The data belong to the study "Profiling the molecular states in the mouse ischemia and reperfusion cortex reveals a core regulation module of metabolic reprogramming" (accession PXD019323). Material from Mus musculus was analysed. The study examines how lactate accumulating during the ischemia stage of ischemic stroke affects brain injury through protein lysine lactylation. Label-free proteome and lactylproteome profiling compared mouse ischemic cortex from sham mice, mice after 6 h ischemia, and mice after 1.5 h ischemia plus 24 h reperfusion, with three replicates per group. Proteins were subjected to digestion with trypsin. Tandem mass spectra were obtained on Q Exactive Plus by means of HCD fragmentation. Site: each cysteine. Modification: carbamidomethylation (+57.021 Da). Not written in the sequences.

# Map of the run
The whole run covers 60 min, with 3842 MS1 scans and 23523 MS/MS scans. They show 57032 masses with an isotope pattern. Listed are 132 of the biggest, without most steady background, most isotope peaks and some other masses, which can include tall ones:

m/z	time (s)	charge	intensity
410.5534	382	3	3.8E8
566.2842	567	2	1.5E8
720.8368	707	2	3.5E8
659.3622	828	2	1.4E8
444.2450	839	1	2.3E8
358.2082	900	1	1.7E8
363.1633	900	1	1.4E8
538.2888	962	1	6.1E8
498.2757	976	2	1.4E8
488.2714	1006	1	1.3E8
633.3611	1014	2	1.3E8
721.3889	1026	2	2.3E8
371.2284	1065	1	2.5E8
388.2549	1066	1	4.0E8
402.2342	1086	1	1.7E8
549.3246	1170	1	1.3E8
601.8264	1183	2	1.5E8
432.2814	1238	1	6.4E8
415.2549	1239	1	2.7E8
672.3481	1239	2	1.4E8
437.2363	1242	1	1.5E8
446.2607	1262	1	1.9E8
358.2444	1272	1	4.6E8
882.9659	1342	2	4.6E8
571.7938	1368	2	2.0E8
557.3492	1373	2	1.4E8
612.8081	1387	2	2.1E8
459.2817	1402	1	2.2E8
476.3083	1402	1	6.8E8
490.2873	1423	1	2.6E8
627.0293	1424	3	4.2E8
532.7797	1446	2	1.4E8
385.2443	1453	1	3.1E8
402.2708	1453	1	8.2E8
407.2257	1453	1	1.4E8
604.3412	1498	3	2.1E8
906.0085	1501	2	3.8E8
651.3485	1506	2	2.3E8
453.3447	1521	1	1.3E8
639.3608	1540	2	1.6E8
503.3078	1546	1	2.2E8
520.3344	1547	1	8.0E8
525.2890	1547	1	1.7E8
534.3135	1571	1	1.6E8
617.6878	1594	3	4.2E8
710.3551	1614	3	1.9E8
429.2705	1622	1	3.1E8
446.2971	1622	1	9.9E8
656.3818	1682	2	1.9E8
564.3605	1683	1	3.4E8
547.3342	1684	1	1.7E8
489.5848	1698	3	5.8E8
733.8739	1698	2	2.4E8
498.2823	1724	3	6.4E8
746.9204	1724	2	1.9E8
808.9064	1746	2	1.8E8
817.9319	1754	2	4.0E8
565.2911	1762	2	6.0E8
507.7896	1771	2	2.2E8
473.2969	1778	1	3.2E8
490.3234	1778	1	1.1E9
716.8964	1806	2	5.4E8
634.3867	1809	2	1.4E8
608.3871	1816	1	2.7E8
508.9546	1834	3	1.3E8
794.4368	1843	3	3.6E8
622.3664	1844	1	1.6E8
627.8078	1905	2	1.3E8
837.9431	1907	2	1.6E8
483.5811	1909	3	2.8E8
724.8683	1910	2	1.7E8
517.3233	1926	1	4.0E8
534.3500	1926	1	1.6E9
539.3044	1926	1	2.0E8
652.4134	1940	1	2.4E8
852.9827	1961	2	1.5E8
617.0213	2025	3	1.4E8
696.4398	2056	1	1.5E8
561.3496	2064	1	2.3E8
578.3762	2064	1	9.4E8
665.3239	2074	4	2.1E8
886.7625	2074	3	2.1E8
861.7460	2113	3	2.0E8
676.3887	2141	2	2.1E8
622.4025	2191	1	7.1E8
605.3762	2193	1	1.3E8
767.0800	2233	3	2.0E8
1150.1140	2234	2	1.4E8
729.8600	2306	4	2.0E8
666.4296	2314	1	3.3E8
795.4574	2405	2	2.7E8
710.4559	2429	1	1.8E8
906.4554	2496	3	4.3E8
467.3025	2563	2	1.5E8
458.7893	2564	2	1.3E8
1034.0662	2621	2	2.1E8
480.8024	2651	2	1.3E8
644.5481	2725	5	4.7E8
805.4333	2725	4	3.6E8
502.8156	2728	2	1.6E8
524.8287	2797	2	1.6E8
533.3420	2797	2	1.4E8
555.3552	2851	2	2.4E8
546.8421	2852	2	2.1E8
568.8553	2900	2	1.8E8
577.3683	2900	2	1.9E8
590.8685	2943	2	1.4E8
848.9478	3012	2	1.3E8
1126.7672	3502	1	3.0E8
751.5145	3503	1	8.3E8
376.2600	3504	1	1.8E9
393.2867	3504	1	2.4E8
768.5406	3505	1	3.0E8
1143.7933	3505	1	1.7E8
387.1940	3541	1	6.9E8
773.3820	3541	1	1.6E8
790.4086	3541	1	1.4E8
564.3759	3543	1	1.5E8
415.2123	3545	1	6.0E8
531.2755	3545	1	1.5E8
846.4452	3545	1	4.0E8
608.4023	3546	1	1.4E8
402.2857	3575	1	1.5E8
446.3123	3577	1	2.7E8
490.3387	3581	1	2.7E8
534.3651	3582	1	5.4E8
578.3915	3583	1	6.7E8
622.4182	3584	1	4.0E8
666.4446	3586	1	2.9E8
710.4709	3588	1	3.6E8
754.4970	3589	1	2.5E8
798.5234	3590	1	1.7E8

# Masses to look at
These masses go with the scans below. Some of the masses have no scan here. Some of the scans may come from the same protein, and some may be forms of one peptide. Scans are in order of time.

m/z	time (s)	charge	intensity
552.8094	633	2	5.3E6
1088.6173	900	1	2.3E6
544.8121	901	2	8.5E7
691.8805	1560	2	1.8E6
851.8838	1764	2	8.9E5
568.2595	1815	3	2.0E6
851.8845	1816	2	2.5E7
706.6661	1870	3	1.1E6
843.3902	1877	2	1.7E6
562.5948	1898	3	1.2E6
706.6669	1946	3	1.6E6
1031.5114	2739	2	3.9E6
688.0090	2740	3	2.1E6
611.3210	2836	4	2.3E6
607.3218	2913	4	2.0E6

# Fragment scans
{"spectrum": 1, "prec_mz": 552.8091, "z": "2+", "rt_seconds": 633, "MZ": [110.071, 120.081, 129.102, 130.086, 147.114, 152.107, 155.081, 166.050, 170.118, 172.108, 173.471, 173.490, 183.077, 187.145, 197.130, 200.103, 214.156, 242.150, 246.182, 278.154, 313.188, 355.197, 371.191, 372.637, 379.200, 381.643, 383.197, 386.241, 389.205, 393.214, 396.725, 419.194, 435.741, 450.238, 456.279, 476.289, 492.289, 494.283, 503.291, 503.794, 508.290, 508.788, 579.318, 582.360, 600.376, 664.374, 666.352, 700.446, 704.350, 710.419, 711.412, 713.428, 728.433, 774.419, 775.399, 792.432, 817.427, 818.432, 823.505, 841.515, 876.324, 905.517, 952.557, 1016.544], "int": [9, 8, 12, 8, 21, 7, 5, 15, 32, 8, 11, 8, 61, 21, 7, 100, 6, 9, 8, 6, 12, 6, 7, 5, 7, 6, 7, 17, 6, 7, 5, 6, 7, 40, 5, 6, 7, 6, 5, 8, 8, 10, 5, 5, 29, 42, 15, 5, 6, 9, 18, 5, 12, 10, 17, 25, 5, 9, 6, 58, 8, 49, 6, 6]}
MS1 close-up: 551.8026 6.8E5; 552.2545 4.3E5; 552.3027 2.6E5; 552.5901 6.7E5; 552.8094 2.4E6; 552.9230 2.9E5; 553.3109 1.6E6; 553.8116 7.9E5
Possible identities:
1) AQLQK(hib)GM(ox)VK - probable, 90%
Assignments: 147.11 [y(1)]; 246.18 [y(2)]; 393.21 [y(3)]; 450.24 [y(4)]; 664.37 [y(5)]; 792.43 [y(6)]; 396.73 [y(6)^2]; 905.52 [y(7)]; 200.10 [b(2)]; 313.19 [b(3)]; 129.10 [y(1)-18]; 130.09 [y(1)-17]; 386.24 [y(4)-64]; 600.38 [y(5)-64]; 728.43 [y(6)-64]; 775.40 [y(6)-17]; 841.52 [y(7)-64]; 1016.54 [y(8)-17]; 183.08 [b(2)-17]; 172.11 [a(2)]; 214.16 [int QL-28]; 242.15 [int QL]

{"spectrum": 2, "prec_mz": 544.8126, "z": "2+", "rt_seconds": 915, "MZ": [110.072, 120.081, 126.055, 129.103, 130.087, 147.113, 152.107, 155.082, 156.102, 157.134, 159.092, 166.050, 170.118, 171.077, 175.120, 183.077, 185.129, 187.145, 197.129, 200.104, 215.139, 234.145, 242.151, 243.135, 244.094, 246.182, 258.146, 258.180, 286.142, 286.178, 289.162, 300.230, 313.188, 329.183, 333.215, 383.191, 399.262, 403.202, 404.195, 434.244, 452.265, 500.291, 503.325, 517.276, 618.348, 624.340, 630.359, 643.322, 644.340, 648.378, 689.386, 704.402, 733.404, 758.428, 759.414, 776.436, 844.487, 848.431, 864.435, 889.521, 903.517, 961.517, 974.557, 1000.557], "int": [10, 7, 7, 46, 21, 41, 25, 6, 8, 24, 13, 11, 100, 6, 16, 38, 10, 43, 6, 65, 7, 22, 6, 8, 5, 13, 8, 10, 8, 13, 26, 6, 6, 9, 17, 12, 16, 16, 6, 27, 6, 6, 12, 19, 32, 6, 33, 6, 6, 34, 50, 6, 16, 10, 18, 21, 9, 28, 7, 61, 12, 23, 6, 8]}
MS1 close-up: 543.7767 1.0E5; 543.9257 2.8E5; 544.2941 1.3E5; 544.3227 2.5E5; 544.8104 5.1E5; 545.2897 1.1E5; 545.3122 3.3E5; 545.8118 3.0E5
Compared with scan 1, this peptide measures about 15.99 Da lighter. Recurring here: scan 1's b(2), b(3), y(1) and y(2). Moved by the same mass: that scan's y(4) to 434.24, y(5) to 648.38, y(6) to 776.44, y(7) to 889.52.
Possible identities:
1) AQLQK(hib)GMVK - probable, 90%
Assignments: 147.11 [y(1)]; 246.18 [y(2)]; 434.24 [y(4)]; 648.38 [y(5)]; 776.44 [y(6)]; 889.52 [y(7)]; 200.10 [b(2)]; 313.19 [b(3)]; 129.10 [y(1)-18]; 130.09 [y(1)-17]; 759.41 [y(6)-17]; 1000.56 [y(8)-17]; 183.08 [b(2)-17]; 403.20 [int K(hib)GM]

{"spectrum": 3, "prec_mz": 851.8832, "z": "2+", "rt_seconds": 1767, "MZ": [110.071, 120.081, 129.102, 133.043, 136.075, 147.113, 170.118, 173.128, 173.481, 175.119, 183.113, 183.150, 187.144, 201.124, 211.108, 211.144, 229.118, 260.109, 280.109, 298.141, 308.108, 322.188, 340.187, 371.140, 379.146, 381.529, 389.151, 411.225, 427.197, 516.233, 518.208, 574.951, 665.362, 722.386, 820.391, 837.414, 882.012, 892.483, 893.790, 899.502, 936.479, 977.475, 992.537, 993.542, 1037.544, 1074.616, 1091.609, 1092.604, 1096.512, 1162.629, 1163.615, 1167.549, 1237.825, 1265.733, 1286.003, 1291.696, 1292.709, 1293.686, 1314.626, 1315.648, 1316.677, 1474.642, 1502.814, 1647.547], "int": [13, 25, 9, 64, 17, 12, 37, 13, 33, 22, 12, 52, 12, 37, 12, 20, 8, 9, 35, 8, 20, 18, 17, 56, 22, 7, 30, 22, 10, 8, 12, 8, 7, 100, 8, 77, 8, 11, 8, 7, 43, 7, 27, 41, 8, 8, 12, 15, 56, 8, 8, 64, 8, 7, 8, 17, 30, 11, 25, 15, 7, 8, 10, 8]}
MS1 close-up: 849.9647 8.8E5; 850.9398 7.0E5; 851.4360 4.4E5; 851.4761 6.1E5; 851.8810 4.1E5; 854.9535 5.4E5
Possible identities:
1) EVCFACVDGK(hib)EFR - probable, 90%
Assignments: 175.12 [y(1)]; 322.19 [y(2)]; 665.36 [y(4)]; 722.39 [y(5)]; 837.41 [y(6)]; 936.48 [y(7)]; 1096.51 [y(8)]; 1167.55 [y(9)]; 1314.63 [y(10)]; 1474.64 [y(11)]; 229.12 [b(2)]; 389.15 [b(3)]; 820.39 [y(6)-17]; 211.11 [b(2)-18]; 371.14 [b(3)-18]; 518.21 [b(4)-18]; 201.12 [a(2)]; 260.11 [int VC]; 308.11 [int CF]; 379.15 [int CFA]; 516.23 [int DGK(hib)E]; 120.08 [immonium F]; 133.04 [immonium C(cam)]

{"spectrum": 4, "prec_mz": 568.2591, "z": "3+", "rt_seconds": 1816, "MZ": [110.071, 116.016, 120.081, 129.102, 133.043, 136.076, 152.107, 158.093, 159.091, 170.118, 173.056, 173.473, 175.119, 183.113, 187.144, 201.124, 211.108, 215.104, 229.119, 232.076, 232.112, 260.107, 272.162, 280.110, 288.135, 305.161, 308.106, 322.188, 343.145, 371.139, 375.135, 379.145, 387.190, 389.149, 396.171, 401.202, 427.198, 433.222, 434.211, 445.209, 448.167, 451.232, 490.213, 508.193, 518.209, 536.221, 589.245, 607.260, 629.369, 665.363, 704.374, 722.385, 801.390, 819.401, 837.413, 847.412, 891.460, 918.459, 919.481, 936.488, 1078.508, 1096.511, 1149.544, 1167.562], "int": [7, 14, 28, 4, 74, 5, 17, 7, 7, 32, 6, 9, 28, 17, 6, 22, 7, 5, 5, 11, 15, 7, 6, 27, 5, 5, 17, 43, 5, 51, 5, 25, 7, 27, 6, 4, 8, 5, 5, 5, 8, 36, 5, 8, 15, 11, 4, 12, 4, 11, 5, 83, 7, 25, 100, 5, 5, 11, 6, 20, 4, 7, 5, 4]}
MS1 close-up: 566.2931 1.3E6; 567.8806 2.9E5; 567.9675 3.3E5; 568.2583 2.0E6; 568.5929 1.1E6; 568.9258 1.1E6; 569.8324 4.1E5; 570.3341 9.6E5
The same neutral mass as scan 3, at another charge. Shared peaks include that scan's b(3), y(1), y(2), y(4), y(5), y(6), y(7) and y(8).
Possible identities:
1) EVCFACVDGK(hib)EFR - probable, 90%
Assignments: 175.12 [y(1)]; 322.19 [y(2)]; 451.23 [y(3)]; 665.36 [y(4)]; 722.39 [y(5)]; 837.41 [y(6)]; 936.49 [y(7)]; 1096.51 [y(8)]; 229.12 [b(2)]; 389.15 [b(3)]; 536.22 [b(4)]; 607.26 [b(5)]; 158.09 [y(1)-17]; 305.16 [y(2)-17]; 433.22 [y(3)-18]; 704.37 [y(5)-18]; 819.40 [y(6)-18]; 1078.51 [y(8)-18]; 1149.54 [y(9)-18]; 211.11 [b(2)-18]; 371.14 [b(3)-18]; 518.21 [b(4)-18]; 589.25 [b(5)-18]; 201.12 [a(2)]; 173.06 [int DG]; 215.10 [int VD]; 232.08 [int AC]; 232.11 [int VC-28]; 260.11 [int VC]; 272.16 [int GK(hib)]; 280.11 [int CF-28]; 308.11 [int CF]; 375.14 [int CVD]; 379.15 [int CFA]; 387.19 [int DGK(hib)]; 401.20 [int GK(hib)E]; 120.08 [immonium F]; 133.04 [immonium C(cam)]

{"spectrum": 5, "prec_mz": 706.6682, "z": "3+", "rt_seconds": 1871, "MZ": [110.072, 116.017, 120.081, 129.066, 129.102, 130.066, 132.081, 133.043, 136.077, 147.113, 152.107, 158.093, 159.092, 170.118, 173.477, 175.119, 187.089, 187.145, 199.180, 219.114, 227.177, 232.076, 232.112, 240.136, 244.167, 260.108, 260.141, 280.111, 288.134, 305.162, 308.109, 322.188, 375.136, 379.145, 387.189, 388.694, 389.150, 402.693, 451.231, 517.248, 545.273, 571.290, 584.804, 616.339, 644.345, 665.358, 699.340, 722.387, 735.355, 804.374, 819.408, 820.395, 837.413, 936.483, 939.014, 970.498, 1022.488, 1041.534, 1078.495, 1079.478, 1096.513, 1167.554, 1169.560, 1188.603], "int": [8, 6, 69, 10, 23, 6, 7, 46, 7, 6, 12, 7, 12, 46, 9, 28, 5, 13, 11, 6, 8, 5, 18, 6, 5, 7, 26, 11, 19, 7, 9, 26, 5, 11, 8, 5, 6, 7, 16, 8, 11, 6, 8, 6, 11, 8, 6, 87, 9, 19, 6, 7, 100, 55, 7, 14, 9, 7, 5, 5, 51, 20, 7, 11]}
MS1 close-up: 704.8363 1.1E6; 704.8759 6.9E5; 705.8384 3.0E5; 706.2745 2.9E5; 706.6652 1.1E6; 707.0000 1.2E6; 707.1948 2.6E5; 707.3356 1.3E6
Against scan 4, this peptide measures about 415.23 Da heavier. Shared peaks include that scan's y(1), y(2), y(3), y(4), y(5), y(6), y(7) and y(8). Shifted by that mass: that scan's b(2) to 644.35 (b(5) here), b(3) to 804.37 (b(6) here), b(5) to 1022.49 (b(8) here).
Possible identities:
1) TWKEVCFACVDGK(hib)EFR - probable, 90%
Assignments: 175.12 [y(1)]; 322.19 [y(2)]; 451.23 [y(3)]; 665.36 [y(4)]; 722.39 [y(5)]; 837.41 [y(6)]; 936.48 [y(7)]; 1096.51 [y(8)]; 1167.55 [y(9)]; 288.13 [b(2)]; 545.27 [b(4)]; 644.35 [b(5)]; 804.37 [b(6)]; 402.69 [b(6)^2]; 1022.49 [b(8)]; 158.09 [y(1)-17]; 305.16 [y(2)-17]; 819.41 [y(6)-18]; 1078.50 [y(8)-18]; 1079.48 [y(8)-17]; 260.14 [a(2)]; 219.11 [int FA]; 232.08 [int AC]; 232.11 [int VC-28]; 260.11 [int VC]; 280.11 [int CF-28]; 308.11 [int CF]; 375.14 [int CVD]; 379.15 [int CFA]; 387.19 [int DGK(hib)]; 389.15 [int EVC]; 517.25 [int KEVC]; 120.08 [immonium F]; 133.04 [immonium C(cam)]; 159.09 [immonium W]

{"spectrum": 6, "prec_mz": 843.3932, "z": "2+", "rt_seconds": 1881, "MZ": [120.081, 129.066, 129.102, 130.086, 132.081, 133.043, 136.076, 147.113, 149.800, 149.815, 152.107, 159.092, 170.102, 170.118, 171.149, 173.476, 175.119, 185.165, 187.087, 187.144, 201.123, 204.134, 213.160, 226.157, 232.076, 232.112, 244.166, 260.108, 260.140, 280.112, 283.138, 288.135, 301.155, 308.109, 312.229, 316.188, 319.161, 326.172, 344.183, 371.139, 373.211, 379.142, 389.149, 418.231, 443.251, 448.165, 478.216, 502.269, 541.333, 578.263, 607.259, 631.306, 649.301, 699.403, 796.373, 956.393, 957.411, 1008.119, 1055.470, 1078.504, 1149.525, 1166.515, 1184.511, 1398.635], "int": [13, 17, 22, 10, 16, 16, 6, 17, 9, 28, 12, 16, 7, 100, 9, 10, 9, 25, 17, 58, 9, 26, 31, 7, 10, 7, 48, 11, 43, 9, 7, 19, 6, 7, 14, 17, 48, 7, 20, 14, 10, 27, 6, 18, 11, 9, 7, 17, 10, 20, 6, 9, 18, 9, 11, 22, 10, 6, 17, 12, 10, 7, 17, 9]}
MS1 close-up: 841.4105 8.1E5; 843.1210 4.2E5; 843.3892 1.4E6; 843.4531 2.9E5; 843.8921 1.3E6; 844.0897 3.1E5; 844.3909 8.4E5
Possible identities:
1) TWK(hib)EVCFACVDGK - probable, 90%
Assignments: 147.11 [y(1)]; 204.13 [y(2)]; 319.16 [y(3)]; 418.23 [y(4)]; 578.26 [y(5)]; 649.30 [y(6)]; 796.37 [y(7)]; 956.39 [y(8)]; 1055.47 [y(9)]; 1184.51 [y(10)]; 1398.64 [y(11)]; 288.14 [b(2)]; 502.27 [b(3)]; 631.31 [b(4)]; 129.10 [y(1)-18]; 130.09 [y(1)-17]; 301.16 [y(3)-18]; 1166.52 [y(10)-18]; 260.14 [a(2)]; 371.14 [int EVC-18]; 379.14 [int CFA]; 389.15 [int EVC]; 443.25 [int K(hib)EV]; 478.22 [int VCFA]; 120.08 [immonium F]; 133.04 [immonium C(cam)]; 159.09 [immonium W]

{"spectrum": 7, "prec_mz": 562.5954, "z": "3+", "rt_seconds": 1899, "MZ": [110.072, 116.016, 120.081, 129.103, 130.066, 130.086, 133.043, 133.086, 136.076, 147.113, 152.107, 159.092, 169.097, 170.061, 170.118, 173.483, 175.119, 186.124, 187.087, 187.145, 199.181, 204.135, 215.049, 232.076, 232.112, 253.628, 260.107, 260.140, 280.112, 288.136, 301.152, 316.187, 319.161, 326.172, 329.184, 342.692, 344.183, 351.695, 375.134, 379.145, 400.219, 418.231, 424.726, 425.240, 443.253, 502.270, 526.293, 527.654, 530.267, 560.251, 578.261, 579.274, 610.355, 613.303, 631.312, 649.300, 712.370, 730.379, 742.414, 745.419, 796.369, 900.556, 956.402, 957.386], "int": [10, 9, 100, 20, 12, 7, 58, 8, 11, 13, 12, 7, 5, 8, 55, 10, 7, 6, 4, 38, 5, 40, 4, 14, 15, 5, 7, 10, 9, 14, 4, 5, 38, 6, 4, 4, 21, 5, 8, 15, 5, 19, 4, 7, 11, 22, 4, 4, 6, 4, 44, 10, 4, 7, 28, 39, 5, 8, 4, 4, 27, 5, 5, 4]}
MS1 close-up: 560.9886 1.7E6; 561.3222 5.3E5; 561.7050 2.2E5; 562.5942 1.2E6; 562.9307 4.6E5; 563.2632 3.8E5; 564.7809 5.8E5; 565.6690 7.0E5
Same neutral mass as scan 6, at another charge and at about the same time. The peaks in common include scan 6's y(1), y(2), y(3), y(4), y(5), y(6), y(7) and y(8).
Possible identities:
1) TWK(hib)EVCFACVDGK - probable, 90%
Assignments: 147.11 [y(1)]; 204.14 [y(2)]; 319.16 [y(3)]; 418.23 [y(4)]; 578.26 [y(5)]; 649.30 [y(6)]; 796.37 [y(7)]; 956.40 [y(8)]; 288.14 [b(2)]; 502.27 [b(3)]; 631.31 [b(4)]; 730.38 [b(5)]; 129.10 [y(1)-18]; 130.09 [y(1)-17]; 186.12 [y(2)-18]; 301.15 [y(3)-18]; 400.22 [y(4)-18]; 560.25 [y(5)-18]; 613.30 [b(4)-18]; 712.37 [b(5)-18]; 260.14 [a(2)]; 232.08 [int AC]; 232.11 [int VC-28]; 260.11 [int VC]; 316.19 [int K(hib)E-28]; 326.17 [int K(hib)E-18]; 344.18 [int K(hib)E]; 375.13 [int CVD]; 379.15 [int CFA]; 425.24 [int K(hib)EV-18]; 443.25 [int K(hib)EV]; 120.08 [immonium F]; 133.04 [immonium C(cam)]; 159.09 [immonium W]

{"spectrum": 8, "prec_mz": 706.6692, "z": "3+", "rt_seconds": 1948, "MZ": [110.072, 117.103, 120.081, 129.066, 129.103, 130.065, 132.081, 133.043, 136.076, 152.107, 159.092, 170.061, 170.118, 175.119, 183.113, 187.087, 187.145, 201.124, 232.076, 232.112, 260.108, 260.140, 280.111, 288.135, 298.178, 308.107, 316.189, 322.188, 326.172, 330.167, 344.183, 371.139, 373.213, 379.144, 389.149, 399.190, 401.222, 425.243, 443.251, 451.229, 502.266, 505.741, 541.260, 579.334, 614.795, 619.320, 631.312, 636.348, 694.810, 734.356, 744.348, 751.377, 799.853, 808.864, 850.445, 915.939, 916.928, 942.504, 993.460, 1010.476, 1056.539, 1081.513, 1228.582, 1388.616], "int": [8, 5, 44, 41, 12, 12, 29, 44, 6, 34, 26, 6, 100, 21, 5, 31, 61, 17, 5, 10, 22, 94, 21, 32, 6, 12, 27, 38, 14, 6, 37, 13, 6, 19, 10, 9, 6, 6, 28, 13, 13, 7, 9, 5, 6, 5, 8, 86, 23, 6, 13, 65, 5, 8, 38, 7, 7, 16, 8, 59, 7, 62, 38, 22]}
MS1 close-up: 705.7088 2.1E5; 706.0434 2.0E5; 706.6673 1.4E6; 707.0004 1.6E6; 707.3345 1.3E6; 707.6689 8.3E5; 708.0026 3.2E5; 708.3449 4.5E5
The same precursor as scan 5. A modification may sit on another residue here, which would move the fragments between the two sites. Recurring here: that scan's b(2), y(1), y(2) and y(3).
Possible identities:
1) TWK(hib)EVCFACVDGKEFR - probable, 90%
Assignments: 175.12 [y(1)]; 322.19 [y(2)]; 451.23 [y(3)]; 636.35 [y(5)]; 751.38 [y(6)]; 850.45 [y(7)]; 1010.48 [y(8)]; 505.74 [y(8)^2]; 1081.51 [y(9)]; 541.26 [y(9)^2]; 1228.58 [y(10)]; 614.80 [y(10)^2]; 1388.62 [y(11)]; 694.81 [y(11)^2]; 744.35 [y(12)^2]; 808.86 [y(13)^2]; 915.94 [y(14)^2]; 288.14 [b(2)]; 502.27 [b(3)]; 631.31 [b(4)]; 619.32 [y(5)-17]; 734.36 [y(6)-17]; 260.14 [a(2)]; 232.08 [int AC]; 232.11 [int VC-28]; 260.11 [int VC]; 280.11 [int CF-28]; 308.11 [int CF]; 316.19 [int K(hib)E-28]; 326.17 [int K(hib)E-18]; 344.18 [int K(hib)E]; 371.14 [int EVC-18]; 379.14 [int CFA]; 389.15 [int EVC]; 401.22 [int WK(hib)]; 425.24 [int K(hib)EV-18]; 443.25 [int K(hib)EV]; 120.08 [immonium F]; 133.04 [immonium C(cam)]; 159.09 [immonium W]

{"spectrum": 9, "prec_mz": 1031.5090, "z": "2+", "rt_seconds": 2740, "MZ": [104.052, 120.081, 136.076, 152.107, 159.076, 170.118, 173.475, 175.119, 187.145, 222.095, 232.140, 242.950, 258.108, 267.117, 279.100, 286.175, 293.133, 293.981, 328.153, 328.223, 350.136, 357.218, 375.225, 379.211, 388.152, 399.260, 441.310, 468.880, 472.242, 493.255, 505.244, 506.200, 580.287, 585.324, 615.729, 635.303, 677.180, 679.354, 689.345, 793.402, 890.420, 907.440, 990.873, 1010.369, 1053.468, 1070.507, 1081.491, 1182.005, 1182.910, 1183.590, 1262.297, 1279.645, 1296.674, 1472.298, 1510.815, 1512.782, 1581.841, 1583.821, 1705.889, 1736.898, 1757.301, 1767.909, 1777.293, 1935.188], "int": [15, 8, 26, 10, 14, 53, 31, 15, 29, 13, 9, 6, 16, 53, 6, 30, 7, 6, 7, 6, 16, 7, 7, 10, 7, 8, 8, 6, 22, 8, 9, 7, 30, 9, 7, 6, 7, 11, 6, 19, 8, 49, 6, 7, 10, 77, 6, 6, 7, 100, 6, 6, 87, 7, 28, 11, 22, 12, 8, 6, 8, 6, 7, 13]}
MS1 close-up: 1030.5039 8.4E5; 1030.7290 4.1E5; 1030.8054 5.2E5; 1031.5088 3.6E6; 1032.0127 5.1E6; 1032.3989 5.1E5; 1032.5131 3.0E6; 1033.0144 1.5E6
Possible identities:
1) MYDAAK(hib)LLYNNVSNFGR - probable, 90%
Assignments: 175.12 [y(1)]; 232.14 [y(2)]; 379.21 [y(3)]; 493.26 [y(4)]; 580.29 [y(5)]; 679.35 [y(6)]; 793.40 [y(7)]; 907.44 [y(8)]; 1070.51 [y(9)]; 1183.59 [y(10)]; 1296.67 [y(11)]; 1510.82 [y(12)]; 1581.84 [y(13)]; 1767.91 [y(15)]; 890.42 [y(8)-17]; 1053.47 [y(9)-17]; 1279.65 [y(11)-17]; 267.12 [a(2)]; 258.11 [int DAA]; 279.10 [int YD]; 286.18 [int AK(hib)]; 328.22 [int K(hib)L]; 350.14 [int YDA]; 399.26 [int AK(hib)L]; 441.31 [int K(hib)LL]; 472.24 [int DAAK(hib)]; 505.24 [int LYNN]; 104.05 [immonium M]; 120.08 [immonium F]; 136.08 [immonium Y]

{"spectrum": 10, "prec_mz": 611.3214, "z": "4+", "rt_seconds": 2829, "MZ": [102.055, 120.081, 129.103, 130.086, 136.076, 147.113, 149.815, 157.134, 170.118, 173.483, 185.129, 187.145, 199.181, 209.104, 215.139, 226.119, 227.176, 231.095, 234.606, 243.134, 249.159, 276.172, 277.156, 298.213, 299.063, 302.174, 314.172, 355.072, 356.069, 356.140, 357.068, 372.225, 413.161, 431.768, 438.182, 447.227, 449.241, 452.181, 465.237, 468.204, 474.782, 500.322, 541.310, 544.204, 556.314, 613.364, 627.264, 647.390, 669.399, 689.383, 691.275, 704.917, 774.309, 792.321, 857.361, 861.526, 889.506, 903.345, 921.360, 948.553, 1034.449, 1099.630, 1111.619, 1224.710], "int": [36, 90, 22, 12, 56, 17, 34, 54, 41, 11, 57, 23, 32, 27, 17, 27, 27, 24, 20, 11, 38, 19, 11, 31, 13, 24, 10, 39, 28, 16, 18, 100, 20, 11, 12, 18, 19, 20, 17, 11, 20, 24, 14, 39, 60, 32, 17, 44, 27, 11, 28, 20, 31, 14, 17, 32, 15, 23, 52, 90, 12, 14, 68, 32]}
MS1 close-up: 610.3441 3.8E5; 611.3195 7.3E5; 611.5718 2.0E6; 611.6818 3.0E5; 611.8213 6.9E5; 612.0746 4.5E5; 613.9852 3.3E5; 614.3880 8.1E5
Possible identities:
1) AHM(ox)GMFTELAILYSK(hib)FKPQK - probable, 85%
Assignments: 147.11 [y(1)]; 372.23 [y(3)]; 500.32 [y(4)]; 647.39 [y(5)]; 861.53 [y(6)]; 948.55 [y(7)]; 474.78 [y(7)^2]; 1111.62 [y(8)]; 556.31 [y(8)^2]; 1224.71 [y(9)]; 669.40 [y(10)^2]; 704.92 [y(11)^2]; 209.10 [b(2)]; 356.14 [b(3)]; 413.16 [b(4)]; 544.20 [b(5)]; 691.28 [b(6)]; 792.32 [b(7)]; 921.36 [b(8)]; 1034.45 [b(9)]; 129.10 [y(1)-18]; 130.09 [y(1)-17]; 774.31 [b(7)-18]; 857.36 [b(8)-64]; 452.18 [b(8)-18^2]; 157.13 [int LA-28]; 185.13 [int LA]; 199.18 [int IL-28]; 215.14 [int EL-28]; 226.12 [int PQ]; 227.18 [int IL]; 243.13 [int EL]; 249.16 [int LY-28]; 276.17 [int FK]; 277.16 [int LY]; 298.21 [int LAI]; 302.17 [int SK(hib)]; 314.17 [int ELA]; 447.23 [int YSK(hib)-18]; 449.24 [int SK(hib)F]; 465.24 [int YSK(hib)]; 102.06 [immonium E]; 120.08 [immonium F]; 136.08 [immonium Y]

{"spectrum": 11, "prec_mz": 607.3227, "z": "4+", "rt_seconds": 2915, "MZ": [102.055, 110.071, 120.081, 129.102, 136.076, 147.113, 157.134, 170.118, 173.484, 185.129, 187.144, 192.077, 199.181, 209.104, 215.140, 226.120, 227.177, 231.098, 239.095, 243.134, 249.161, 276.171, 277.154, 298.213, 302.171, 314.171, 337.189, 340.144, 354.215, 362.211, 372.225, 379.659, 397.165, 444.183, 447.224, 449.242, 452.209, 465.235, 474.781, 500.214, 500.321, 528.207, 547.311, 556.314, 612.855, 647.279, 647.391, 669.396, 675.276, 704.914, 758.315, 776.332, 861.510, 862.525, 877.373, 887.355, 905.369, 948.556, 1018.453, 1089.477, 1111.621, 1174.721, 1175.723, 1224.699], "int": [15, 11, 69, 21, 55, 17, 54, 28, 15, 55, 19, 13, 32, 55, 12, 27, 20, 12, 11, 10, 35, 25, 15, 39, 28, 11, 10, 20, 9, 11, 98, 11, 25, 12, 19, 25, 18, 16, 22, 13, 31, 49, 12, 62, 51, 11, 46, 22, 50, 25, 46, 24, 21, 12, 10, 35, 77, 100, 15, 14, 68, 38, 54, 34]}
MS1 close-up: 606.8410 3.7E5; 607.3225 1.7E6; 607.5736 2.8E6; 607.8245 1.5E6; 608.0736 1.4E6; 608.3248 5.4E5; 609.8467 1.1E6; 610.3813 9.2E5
Relative to scan 10, the neutral mass is about 15.99 Da lighter. Recurring here: scan 10's y(5), y(7), y(7)^2, y(8), y(8)^2, y(9), y(10)^2 and y(11)^2. Moved by the same mass: scan 10's b(3) to 340.14, b(4) to 397.17, b(5) to 528.21, b(6) to 675.28, b(7) to 776.33.
Possible identities:
1) AHMGMFTELAILYSK(hib)FKPQK - probable, 90%
Assignments: 147.11 [y(1)]; 372.23 [y(3)]; 500.32 [y(4)]; 647.39 [y(5)]; 948.56 [y(7)]; 474.78 [y(7)^2]; 1111.62 [y(8)]; 556.31 [y(8)^2]; 1224.70 [y(9)]; 612.86 [y(9)^2]; 669.40 [y(10)^2]; 704.91 [y(11)^2]; 209.10 [b(2)]; 340.14 [b(3)]; 397.17 [b(4)]; 528.21 [b(5)]; 675.28 [b(6)]; 776.33 [b(7)]; 905.37 [b(8)]; 1018.45 [b(9)]; 1089.48 [b(10)]; 129.10 [y(1)-18]; 354.22 [y(3)-18]; 547.31 [y(8)-18^2]; 758.32 [b(7)-18]; 379.66 [b(7)-18^2]; 887.36 [b(8)-18]; 444.18 [b(8)-18^2]; 500.21 [a(5)]; 647.28 [a(6)]; 877.37 [a(8)]; 157.13 [int LA-28]; 185.13 [int LA]; 199.18 [int IL-28]; 215.14 [int EL-28]; 226.12 [int PQ]; 227.18 [int IL]; 231.10 [int TE]; 243.13 [int EL]; 249.16 [int LY-28]; 276.17 [int FK]; 277.15 [int LY]; 298.21 [int LAI]; 302.17 [int SK(hib)]; 314.17 [int ELA]; 362.21 [int K(hib)F]; 447.22 [int YSK(hib)-18]; 449.24 [int SK(hib)F]; 465.24 [int YSK(hib)]; 102.06 [immonium E]; 110.07 [immonium H]; 120.08 [immonium F]; 136.08 [immonium Y]

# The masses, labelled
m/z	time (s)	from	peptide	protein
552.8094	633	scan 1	AQLQK(hib)GM(ox)VK	Cltc
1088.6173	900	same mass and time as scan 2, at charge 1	AQLQK(hib)GMVK	Cltc
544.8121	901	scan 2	AQLQK(hib)GMVK	Cltc
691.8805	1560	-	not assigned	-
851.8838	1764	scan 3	EVCFACVDGK(hib)EFR	Cltc
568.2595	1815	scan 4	EVCFACVDGK(hib)EFR	Cltc
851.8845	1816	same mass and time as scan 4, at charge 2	EVCFACVDGK(hib)EFR	Cltc
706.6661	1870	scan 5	TWKEVCFACVDGK(hib)EFR	Cltc
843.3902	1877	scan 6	TWK(hib)EVCFACVDGK	Cltc
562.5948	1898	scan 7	TWK(hib)EVCFACVDGK	Cltc
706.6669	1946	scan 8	TWK(hib)EVCFACVDGKEFR	Cltc
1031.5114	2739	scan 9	MYDAAK(hib)LLYNNVSNFGR	Cltc
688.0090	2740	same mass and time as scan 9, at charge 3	MYDAAK(hib)LLYNNVSNFGR	Cltc
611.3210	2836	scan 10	AHM(ox)GMFTELAILYSK(hib)FKPQK	Cltc
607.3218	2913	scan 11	AHMGMFTELAILYSK(hib)FKPQK	Cltc

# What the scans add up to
- Scans 1, 2, 3, 4, 5, 6, 7, 8, 9, 10 and 11: 6 peptides of Clathrin heavy chain 1 (Cltc, Q68FD5). These scans cover residues 1114-1122, 1210-1226, 1252-1267 and 1312-1331 of its 1675 residues.